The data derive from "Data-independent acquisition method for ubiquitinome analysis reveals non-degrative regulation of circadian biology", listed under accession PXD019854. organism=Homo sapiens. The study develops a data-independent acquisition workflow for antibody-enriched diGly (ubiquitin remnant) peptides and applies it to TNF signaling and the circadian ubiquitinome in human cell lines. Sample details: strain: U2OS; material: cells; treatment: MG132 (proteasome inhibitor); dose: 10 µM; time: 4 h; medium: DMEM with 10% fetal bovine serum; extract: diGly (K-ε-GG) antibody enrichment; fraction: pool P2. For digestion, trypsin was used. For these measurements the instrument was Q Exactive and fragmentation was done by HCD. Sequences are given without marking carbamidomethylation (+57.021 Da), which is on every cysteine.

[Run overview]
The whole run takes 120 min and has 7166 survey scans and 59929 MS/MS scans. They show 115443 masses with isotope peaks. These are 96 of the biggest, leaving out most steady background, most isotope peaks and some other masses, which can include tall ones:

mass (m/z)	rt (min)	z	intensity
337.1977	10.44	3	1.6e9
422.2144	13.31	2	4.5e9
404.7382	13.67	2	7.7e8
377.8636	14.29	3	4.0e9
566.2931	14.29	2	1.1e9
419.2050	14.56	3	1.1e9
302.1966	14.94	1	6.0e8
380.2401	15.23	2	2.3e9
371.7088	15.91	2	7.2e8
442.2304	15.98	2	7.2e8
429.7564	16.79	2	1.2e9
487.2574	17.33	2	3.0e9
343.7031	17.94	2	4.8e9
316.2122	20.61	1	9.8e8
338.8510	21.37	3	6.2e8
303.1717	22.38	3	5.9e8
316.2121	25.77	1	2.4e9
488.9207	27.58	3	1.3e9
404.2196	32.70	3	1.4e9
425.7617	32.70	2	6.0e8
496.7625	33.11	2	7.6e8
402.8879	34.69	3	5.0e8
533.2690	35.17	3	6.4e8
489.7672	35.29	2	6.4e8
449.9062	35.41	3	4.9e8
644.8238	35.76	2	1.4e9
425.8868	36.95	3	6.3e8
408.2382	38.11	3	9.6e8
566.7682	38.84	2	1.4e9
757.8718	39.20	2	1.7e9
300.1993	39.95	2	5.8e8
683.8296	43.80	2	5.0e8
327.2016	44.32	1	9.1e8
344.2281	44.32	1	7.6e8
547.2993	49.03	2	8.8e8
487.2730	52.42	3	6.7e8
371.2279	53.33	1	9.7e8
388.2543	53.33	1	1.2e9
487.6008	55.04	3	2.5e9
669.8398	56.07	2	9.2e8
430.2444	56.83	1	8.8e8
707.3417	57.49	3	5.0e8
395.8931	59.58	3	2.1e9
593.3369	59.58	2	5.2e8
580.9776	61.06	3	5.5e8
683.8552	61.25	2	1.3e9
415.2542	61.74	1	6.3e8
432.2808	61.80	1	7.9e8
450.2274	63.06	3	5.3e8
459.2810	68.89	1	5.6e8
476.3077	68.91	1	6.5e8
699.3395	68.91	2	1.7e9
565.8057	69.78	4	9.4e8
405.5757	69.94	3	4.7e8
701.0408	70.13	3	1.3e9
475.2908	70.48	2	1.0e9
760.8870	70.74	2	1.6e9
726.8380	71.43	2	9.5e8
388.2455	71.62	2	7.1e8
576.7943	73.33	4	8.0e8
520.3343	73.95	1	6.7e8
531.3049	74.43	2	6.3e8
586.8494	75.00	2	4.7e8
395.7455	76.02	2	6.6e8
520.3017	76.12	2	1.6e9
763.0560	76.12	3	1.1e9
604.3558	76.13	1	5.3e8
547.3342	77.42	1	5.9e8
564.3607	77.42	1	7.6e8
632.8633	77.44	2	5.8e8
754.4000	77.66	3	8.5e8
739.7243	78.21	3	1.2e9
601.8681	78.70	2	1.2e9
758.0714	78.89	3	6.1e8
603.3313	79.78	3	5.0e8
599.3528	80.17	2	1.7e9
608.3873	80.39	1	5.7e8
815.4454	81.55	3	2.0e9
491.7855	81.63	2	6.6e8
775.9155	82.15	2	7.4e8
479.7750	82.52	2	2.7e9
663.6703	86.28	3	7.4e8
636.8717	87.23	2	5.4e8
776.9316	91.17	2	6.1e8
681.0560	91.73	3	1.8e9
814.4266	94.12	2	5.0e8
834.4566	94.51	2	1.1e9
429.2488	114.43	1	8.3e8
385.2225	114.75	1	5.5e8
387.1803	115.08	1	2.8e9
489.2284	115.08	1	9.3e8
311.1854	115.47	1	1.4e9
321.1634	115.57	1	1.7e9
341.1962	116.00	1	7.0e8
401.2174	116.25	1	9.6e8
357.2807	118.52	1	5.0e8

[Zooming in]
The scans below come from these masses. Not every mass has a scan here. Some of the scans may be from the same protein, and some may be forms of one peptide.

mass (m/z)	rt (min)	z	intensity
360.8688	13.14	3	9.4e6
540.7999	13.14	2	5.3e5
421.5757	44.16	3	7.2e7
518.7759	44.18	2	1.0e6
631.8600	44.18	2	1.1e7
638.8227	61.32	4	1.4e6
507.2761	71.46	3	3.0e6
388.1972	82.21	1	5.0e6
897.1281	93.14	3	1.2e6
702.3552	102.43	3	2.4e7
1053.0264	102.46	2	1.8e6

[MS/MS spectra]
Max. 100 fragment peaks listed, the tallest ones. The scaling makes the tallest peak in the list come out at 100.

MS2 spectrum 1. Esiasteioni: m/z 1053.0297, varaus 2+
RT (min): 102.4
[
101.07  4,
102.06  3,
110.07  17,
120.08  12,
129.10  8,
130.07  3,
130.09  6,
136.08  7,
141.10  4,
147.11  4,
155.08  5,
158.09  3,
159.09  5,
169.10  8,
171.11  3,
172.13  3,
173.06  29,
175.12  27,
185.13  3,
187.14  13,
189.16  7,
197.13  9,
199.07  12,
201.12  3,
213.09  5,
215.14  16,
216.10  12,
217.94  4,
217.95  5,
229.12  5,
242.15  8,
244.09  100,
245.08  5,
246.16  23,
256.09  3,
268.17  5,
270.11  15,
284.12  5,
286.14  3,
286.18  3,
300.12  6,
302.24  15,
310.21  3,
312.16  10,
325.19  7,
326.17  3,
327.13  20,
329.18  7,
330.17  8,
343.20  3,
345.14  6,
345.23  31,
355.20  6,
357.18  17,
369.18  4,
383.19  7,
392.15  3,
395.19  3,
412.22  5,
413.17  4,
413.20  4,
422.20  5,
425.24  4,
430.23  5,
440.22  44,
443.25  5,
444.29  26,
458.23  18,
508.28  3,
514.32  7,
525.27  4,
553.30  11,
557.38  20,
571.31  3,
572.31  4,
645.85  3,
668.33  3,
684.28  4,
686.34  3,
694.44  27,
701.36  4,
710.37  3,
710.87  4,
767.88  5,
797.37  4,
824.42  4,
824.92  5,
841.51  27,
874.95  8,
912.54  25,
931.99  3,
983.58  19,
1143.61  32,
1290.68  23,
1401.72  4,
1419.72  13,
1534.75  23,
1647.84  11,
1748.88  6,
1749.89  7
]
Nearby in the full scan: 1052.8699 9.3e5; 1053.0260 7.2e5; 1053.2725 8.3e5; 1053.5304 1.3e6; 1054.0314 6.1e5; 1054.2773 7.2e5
Explained peaks: 102.06 (immonium E) | 110.07 (immonium H) | 120.08 (immonium F) | 158.09 (y1-NH3) | 171.11 (int(VA)) | 173.06 (b2) | 175.12 (y1) | 185.13 (int(AL)) | 187.14 (int(LT-CO)) | 197.13 (int(LT-H2O)) | 201.12 (int(LD-CO)) | 215.14 (int(LT)) | 216.10 (a3) | 229.12 (int(LD)) | 242.15 (int(GAL)) | 244.09 (b3) | 245.08 (int(DE)) | 246.16 (y2) | 268.17 (int(ALT-H2O)) | 286.18 (int(ALT)) | 312.16 (int(TLD-H2O)) | 329.18 (a4) | 330.17 (int(TLD)) | 343.20 (int(GALT)) | 345.23 (y3) | 357.18 (b4) | 392.15 (int(DEF)) | 430.23 (a5) | 440.22 (b5-H2O) | 443.25 (int(LTLD)) | 444.29 (y4) | 458.23 (b5) | 553.30 (b6-H2O) | 557.38 (y5) | 571.31 (b6) | 572.31 (y10++) | 645.85 (y11++) | 668.33 (b7-H2O) | 686.34 (b7) | 694.44 (y6) | 701.36 (y12-H2O++) | 710.37 (y12++) | 710.87 (y12++ M+1) | 767.88 (y13++) | 797.37 (b8-H2O) | 824.42 (y14++) | 824.92 (y14++ M+1) | 841.51 (y7) | 874.95 (y15++) | 912.54 (y8) | 983.58 (y9) | 1143.61 (y10) | 1290.68 (y11) | 1401.72 (y12-H2O) | 1419.72 (y12) | 1534.75 (y13) | 1647.84 (y14) | 1748.88 (y15) | 1749.89 (y15 M+1)
ID: DGALTLDEFCAAFHLVVAR
ID confidence: 99%

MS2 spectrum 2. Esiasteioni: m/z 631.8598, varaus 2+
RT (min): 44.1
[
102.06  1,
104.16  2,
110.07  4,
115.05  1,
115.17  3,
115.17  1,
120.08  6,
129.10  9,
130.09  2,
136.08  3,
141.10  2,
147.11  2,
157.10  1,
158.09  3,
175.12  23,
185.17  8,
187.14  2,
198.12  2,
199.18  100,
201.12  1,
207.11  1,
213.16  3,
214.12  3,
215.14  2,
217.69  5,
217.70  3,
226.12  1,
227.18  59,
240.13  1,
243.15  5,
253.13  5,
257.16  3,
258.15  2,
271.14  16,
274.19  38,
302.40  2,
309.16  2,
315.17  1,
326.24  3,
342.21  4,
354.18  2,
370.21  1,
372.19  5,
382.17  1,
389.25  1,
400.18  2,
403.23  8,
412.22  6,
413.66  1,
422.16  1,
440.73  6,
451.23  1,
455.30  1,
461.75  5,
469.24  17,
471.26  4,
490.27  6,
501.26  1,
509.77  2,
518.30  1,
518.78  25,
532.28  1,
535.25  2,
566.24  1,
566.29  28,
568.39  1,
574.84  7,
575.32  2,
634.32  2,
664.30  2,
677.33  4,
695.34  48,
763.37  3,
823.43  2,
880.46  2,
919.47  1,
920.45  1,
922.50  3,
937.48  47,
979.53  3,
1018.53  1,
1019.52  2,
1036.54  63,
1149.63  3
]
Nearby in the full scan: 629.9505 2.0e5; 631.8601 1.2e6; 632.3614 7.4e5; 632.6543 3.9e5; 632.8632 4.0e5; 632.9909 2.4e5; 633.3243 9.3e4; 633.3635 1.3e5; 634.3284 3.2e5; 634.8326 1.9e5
Explained peaks: 102.06 (immonium E) | 136.08 (immonium Y) | 158.09 (y1-NH3) | 175.12 (y1) | 185.17 (int(IV-CO)) | 199.18 (a2) | 213.16 (int(IV)) | 227.18 (b2) | 257.16 (y2-NH3) | 274.19 (y2) | 326.24 (b3) | 342.21 (int(VK(gg))) | 354.18 (int(K(gg)E-H2O)) | 372.19 (int(K(gg)E)) | 403.23 (y3) | 422.16 (int(EYE)) | 455.30 (int(IVK(gg))) | 469.24 (y6++) | 471.26 (int(VK(gg)E)) | 509.77 (y7-H2O++) | 518.78 (y7++) | 535.25 (int(K(gg)EY)) | 566.29 (y4) | 568.39 (b4) | 575.32 (y8++) | 634.32 (int(VK(gg)EY)) | 664.30 (int(K(gg)EYE)) | 677.33 (y5-H2O) | 695.34 (y5) | 919.47 (y6-H2O) | 920.45 (y6-NH3) | 937.48 (y6) | 1018.53 (y7-H2O) | 1019.52 (y7-NH3) | 1036.54 (y7) | 1149.63 (y8)
ID: LIVK(gg)EYEVR
ID confidence: 99%

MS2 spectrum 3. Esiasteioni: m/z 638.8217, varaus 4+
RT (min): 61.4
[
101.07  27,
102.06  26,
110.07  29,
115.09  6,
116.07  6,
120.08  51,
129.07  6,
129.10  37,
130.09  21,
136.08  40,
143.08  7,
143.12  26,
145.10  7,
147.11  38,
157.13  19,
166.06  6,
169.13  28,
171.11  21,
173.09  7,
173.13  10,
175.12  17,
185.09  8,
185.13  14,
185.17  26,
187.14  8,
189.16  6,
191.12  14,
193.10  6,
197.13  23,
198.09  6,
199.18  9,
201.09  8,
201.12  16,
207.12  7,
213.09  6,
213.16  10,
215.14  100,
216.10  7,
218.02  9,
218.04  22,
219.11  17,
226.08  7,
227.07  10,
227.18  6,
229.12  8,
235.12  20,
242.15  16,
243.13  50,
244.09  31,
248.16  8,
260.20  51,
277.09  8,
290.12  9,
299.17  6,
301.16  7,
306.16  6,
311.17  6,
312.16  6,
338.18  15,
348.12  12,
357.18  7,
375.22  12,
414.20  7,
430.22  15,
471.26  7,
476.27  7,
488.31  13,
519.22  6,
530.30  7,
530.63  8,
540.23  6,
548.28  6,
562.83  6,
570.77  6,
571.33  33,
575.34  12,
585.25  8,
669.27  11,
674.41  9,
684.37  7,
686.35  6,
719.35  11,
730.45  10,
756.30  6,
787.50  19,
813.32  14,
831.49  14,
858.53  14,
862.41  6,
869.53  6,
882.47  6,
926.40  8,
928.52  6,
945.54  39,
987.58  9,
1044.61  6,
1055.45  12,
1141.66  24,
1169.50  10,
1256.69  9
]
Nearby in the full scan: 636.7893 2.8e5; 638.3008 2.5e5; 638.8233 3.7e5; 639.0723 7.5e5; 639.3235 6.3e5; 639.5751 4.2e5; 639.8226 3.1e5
Explained peaks: 101.07 (immonium Q) | 102.06 (immonium E) | 110.07 (immonium H) | 129.10 (y1-H2O) | 130.09 (y1-NH3) | 147.11 (y1) | 215.14 (a2) | 243.13 (b2) | 260.20 (y2) | 299.17 (int(GLQ)) | 306.16 (int(PHA)) | 311.17 (int(PVN)) | 312.16 (int(DPV)) | 357.18 (int(LQD)) | 375.22 (y3) | 414.20 (int(GLQD)) | 471.26 (int(K(gg)LD)) | 488.31 (y4) | 519.22 (b10-H2O++) | 540.23 (int(PHASM(ox))) | 548.28 (b5) | 571.33 (y9++) | 669.27 (int(PHASM(ox)E)) | 684.37 (y11-NH3++) | 730.45 (y5) | 831.49 (y6) | 928.52 (y7-NH3) | 945.54 (y7) | 1044.61 (y8) | 1055.45 (b10) | 1141.66 (y9) | 1256.69 (y10)
ID: LEPHASM(ox)ESGLQDPVNTK(gg)LDLK
ID confidence: 99%

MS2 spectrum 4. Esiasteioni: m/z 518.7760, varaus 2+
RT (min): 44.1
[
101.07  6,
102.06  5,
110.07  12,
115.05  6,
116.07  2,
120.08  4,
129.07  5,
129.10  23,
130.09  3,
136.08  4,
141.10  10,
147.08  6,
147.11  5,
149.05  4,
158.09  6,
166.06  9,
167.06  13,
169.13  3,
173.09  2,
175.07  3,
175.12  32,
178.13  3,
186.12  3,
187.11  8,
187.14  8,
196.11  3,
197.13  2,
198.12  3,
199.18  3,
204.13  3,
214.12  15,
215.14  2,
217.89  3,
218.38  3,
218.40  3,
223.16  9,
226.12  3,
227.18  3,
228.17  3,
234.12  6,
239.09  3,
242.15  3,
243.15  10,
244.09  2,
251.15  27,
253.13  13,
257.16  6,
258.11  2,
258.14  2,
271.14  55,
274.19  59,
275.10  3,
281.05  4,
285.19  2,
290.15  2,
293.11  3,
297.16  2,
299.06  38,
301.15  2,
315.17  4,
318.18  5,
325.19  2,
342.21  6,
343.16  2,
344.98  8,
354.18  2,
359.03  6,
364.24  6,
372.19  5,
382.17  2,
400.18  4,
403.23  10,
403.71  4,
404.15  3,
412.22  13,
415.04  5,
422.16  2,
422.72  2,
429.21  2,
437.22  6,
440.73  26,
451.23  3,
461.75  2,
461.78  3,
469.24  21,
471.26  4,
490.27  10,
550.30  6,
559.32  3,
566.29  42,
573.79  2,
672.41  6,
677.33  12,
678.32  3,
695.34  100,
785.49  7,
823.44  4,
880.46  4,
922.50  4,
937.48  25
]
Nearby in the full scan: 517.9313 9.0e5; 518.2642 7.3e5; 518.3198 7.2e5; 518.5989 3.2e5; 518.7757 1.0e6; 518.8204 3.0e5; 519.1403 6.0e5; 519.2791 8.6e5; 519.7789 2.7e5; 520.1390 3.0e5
Compared with scan 2, this peptide measures about 226.17 Da lighter. The two peak together, so the shorter may have broken off the longer in the ion source. Recurring here: scan 2's y1, y2, y3, y4, y5, y6 and y6++. Moved by the same mass: that scan's b4 to 342.21 (b2 here).
Explained peaks: 102.06 (immonium E) | 136.08 (immonium Y) | 158.09 (y1-NH3) | 175.12 (y1) | 257.16 (y2-NH3) | 274.19 (y2) | 325.19 (b2-NH3) | 342.21 (b2) | 403.23 (y3) | 404.15 (int(EYE-H2O)) | 422.16 (int(EYE)) | 469.24 (y6++) | 471.26 (b3) | 566.29 (y4) | 677.33 (y5-H2O) | 695.34 (y5) | 937.48 (y6)
ID: VK(gg)EYEVR
ID confidence: 99%

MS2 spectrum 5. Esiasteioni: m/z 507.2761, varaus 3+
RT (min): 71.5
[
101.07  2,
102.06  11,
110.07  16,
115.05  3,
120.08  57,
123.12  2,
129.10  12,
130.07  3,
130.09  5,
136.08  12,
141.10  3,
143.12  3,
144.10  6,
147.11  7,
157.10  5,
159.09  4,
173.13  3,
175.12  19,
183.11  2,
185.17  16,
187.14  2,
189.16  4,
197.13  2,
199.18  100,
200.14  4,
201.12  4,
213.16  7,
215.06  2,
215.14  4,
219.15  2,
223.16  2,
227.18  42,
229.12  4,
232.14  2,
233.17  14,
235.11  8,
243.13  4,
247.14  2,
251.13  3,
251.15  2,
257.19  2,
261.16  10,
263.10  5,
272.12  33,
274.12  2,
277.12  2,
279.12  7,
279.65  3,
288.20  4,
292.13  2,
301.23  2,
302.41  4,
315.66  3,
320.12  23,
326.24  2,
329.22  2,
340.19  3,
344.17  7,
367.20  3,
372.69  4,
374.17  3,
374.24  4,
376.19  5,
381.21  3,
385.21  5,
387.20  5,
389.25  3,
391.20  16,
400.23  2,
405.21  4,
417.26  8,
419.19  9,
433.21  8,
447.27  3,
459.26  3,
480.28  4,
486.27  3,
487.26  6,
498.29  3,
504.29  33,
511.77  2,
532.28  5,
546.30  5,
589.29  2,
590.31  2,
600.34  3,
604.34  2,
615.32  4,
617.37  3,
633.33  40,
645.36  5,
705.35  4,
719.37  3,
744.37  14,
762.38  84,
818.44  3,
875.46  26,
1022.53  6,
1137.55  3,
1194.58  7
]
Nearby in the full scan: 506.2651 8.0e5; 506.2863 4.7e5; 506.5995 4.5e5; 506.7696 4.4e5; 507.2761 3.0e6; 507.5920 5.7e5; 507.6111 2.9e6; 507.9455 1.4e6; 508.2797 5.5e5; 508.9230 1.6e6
Explained peaks: 102.06 (immonium E) | 120.08 (immonium F) | 129.10 (int(VG-CO)) | 157.10 (int(VG)) | 175.12 (y1) | 185.17 (int(LV-CO)) | 199.18 (a2) | 213.16 (int(LV)) | 215.14 (int(IE-CO)) | 227.18 (b2) | 233.17 (int(FI-CO)) | 235.11 (int(DF-CO)) | 243.13 (int(IE)) | 261.16 (int(FI)) | 263.10 (int(DF)) | 272.12 (int(VGD)) | 320.12 (int(GDF)) | 326.24 (b3) | 372.69 (y5-H2O++) | 376.19 (int(DFI)) | 385.21 (int(LVGD)) | 400.23 (y2-NH3) | 417.26 (y2) | 419.19 (int(VGDF)) | 433.21 (int(GDFI)) | 480.28 (b5-H2O) | 486.27 (y3-H2O) | 498.29 (b5) | 504.29 (y3) | 511.77 (y7++) | 615.32 (y4-H2O) | 617.37 (a6) | 633.33 (y4) | 645.36 (b6) | 744.37 (y5-H2O) | 762.38 (y5) | 875.46 (y6) | 1022.53 (y7) | 1137.55 (y8) | 1194.58 (y9)
ID: LLVGDFIEESK(gg)R
ID confidence: 99%

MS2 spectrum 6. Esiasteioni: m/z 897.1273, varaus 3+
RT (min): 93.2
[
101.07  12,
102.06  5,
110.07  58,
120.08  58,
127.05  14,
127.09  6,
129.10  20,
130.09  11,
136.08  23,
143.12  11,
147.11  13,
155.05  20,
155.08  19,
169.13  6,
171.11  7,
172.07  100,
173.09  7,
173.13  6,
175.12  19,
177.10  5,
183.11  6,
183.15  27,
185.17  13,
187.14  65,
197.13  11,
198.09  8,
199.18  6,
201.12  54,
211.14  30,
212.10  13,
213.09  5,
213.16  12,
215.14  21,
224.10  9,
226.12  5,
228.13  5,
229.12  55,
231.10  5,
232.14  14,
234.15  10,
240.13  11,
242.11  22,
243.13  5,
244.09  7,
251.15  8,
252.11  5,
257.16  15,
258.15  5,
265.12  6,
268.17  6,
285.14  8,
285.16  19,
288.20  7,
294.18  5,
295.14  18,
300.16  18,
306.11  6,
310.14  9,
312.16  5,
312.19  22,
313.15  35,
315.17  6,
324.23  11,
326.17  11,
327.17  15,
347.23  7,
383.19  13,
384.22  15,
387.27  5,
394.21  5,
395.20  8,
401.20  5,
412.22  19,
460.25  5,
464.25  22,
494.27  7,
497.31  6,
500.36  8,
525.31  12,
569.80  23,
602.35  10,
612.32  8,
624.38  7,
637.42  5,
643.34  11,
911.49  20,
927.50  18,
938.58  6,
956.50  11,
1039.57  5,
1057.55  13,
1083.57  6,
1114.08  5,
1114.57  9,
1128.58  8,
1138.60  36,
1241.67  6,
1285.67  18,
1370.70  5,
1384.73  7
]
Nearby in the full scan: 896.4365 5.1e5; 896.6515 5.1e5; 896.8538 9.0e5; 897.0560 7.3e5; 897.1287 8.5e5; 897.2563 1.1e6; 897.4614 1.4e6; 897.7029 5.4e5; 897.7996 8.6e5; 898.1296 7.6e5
Explained peaks: 101.07 (immonium Q) | 102.06 (immonium E) | 120.08 (immonium F) | 175.12 (y1) | 201.12 (a2) | 229.12 (b2) | 232.14 (y2) | 300.16 (b3) | 306.11 (int(GTM(ox))) | 324.23 (int(PLL)) | 383.19 (b4-H2O) | 401.20 (b4) | 460.25 (y4) | 464.25 (y7++) | 569.80 (y9++) | 643.34 (y10++) | 927.50 (y7) | 1138.60 (y9) | 1285.67 (y10) | 1384.73 (y11)
ID: DLATEGTM(ox)FPLLVFPNPQK(gg)EVGR
ID confidence: 90%

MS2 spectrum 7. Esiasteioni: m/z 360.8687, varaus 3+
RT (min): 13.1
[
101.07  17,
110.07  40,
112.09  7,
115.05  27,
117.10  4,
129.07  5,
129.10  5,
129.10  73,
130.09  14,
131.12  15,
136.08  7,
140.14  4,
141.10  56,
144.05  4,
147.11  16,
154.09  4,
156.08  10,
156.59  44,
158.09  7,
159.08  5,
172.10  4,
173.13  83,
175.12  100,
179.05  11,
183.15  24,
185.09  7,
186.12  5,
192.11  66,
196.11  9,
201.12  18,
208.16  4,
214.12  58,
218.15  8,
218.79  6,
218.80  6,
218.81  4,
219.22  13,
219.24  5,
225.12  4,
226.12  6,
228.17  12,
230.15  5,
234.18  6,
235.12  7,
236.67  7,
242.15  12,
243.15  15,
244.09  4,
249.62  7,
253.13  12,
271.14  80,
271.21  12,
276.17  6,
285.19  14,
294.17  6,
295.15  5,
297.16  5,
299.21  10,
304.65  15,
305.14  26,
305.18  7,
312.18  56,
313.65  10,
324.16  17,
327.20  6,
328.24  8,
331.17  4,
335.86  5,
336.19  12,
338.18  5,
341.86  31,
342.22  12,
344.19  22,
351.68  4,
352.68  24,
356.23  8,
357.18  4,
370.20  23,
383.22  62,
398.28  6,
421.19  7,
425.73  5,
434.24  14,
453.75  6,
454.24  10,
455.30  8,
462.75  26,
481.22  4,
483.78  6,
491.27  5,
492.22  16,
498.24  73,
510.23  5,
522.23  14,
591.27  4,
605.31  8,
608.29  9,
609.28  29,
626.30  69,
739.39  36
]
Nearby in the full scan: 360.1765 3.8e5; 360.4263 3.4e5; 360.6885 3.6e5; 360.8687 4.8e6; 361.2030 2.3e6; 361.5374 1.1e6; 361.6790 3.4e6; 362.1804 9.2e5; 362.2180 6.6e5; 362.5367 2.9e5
Explained peaks: 101.07 (immonium Q) | 110.07 (immonium H) | 112.09 (immonium R-NH3) | 156.59 (y2++) | 158.09 (y1-NH3) | 175.12 (y1) | 192.11 (y3++) | 242.15 (int(IQ)) | 244.09 (int(QD)) | 249.62 (y4++) | 294.17 (y2-H2O) | 295.15 (y2-NH3) | 304.65 (y5-H2O++) | 305.14 (y5-NH3++) | 312.18 (y2) | 313.65 (y5++) | 328.24 (int(K(gg)I-CO)) | 342.22 (b2) | 356.23 (int(K(gg)I)) | 357.18 (int(IQD)) | 370.20 (y6++) | 383.22 (y3) | 453.75 (b7++) | 455.30 (b3) | 481.22 (y4-NH3) | 491.27 (y7++) | 498.24 (y4) | 608.29 (y5-H2O) | 609.28 (y5-NH3) | 626.30 (y5) | 739.39 (y6)
ID: VK(gg)IQDAHR
ID confidence: 99%

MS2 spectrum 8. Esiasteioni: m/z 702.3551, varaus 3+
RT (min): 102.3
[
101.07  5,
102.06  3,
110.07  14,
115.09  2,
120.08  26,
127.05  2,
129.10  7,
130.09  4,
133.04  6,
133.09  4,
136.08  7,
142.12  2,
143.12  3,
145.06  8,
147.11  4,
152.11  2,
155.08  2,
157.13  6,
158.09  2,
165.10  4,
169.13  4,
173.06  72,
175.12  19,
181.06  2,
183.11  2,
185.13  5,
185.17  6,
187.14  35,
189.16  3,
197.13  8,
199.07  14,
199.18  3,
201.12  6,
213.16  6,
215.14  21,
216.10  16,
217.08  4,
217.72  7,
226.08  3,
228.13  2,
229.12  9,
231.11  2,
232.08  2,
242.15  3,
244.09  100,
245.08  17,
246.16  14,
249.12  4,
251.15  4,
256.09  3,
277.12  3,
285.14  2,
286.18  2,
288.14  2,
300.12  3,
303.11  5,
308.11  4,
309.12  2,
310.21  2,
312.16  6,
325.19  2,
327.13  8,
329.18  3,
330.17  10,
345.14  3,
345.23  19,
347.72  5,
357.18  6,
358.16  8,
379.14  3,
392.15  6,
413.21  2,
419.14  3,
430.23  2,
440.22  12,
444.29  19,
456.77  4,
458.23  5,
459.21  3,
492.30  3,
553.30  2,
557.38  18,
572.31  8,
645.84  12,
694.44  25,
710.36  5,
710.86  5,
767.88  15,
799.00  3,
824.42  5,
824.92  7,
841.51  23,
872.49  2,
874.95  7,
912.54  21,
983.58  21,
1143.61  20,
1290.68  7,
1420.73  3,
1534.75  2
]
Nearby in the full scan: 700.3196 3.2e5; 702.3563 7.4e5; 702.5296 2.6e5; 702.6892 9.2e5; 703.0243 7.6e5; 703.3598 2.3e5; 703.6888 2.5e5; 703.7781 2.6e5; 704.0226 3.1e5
The same neutral mass as scan 1, at another charge and at about the same time. The peaks in common include scan 1's y10++, y11, y11++, y12++, y13, y13++, y14++ and y15++.
Explained peaks: 102.06 (immonium E) | 110.07 (immonium H) | 120.08 (immonium F) | 133.04 (immonium C(cam)) | 145.06 (a2) | 157.13 (int(AL-CO)) | 158.09 (y1-NH3) | 173.06 (b2) | 175.12 (y1) | 185.13 (int(AL)) | 185.17 (int(LV-CO)) | 187.14 (int(LT-CO)) | 197.13 (int(LT-H2O)) | 201.12 (int(LD-CO)) | 213.16 (int(LV)) | 215.14 (int(LT)) | 216.10 (a3) | 217.08 (int(DE-CO)) | 226.08 (b3-H2O) | 229.12 (int(LD)) | 232.08 (int(CA)) | 242.15 (int(GAL)) | 244.09 (b3) | 245.08 (int(DE)) | 246.16 (y2) | 249.12 (int(EF-CO)) | 251.15 (int(HL)) | 277.12 (int(EF)) | 285.14 (int(FH)) | 286.18 (int(ALT)) | 303.11 (int(CAA)) | 308.11 (int(FC)) | 312.16 (int(TLD-H2O)) | 329.18 (a4) | 330.17 (int(TLD)) | 345.23 (y3) | 347.72 (y6++) | 357.18 (b4) | 358.16 (int(LDE)) | 379.14 (int(FCA)) | 392.15 (int(DEF)) | 430.23 (a5) | 440.22 (b5-H2O) | 444.29 (y4) | 456.77 (y8++) | 458.23 (b5) | 459.21 (int(TLDE)) | 492.30 (y9++) | 553.30 (b6-H2O) | 557.38 (y5) | 572.31 (y10++) | 645.84 (y11++) | 694.44 (y6) | 710.36 (y12++) | 710.86 (y12++ M+1) | 767.88 (y13++) | 824.42 (y14++) | 824.92 (y14++ M+1) | 841.51 (y7) | 874.95 (y15++) | 912.54 (y8) | 983.58 (y9) | 1143.61 (y10) | 1290.68 (y11) | 1534.75 (y13)
ID: DGALTLDEFCAAFHLVVAR
ID confidence: 99%

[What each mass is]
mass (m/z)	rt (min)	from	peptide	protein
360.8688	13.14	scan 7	VK(gg)IQDAHR	WDR1
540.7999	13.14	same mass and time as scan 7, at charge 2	VK(gg)IQDAHR	WDR1
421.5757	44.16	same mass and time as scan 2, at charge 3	LIVK(gg)EYEVR	TSPYL1
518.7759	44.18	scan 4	VK(gg)EYEVR	TSPYL1
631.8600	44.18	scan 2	LIVK(gg)EYEVR	TSPYL1
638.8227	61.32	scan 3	LEPHASM(ox)ESGLQDPVNTK(gg)LDLK	VPS13D
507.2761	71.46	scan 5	LLVGDFIEESK(gg)R	VPS13D
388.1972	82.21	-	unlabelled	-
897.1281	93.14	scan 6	DLATEGTM(ox)FPLLVFPNPQK(gg)EVGR	VPS13D
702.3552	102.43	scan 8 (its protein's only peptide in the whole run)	DGALTLDEFCAAFHLVVAR	REPS1 (rests on one peptide)
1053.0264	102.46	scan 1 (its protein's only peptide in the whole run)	DGALTLDEFCAAFHLVVAR	REPS1 (rests on one peptide)

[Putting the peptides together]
- Scans 2 and 4: 2 peptides of Testis-specific Y-encoded-like protein 1 (TSPYL1, Q9H0U9). These scans cover residues 335-343 of its 437 residues.
- Scans 3, 5 and 6: 3 peptides of Intermembrane lipid transfer protein VPS13D (VPS13D, Q5THJ4). These scans cover residues 559-581, 695-706 and 1857-1878 of its 4388 residues.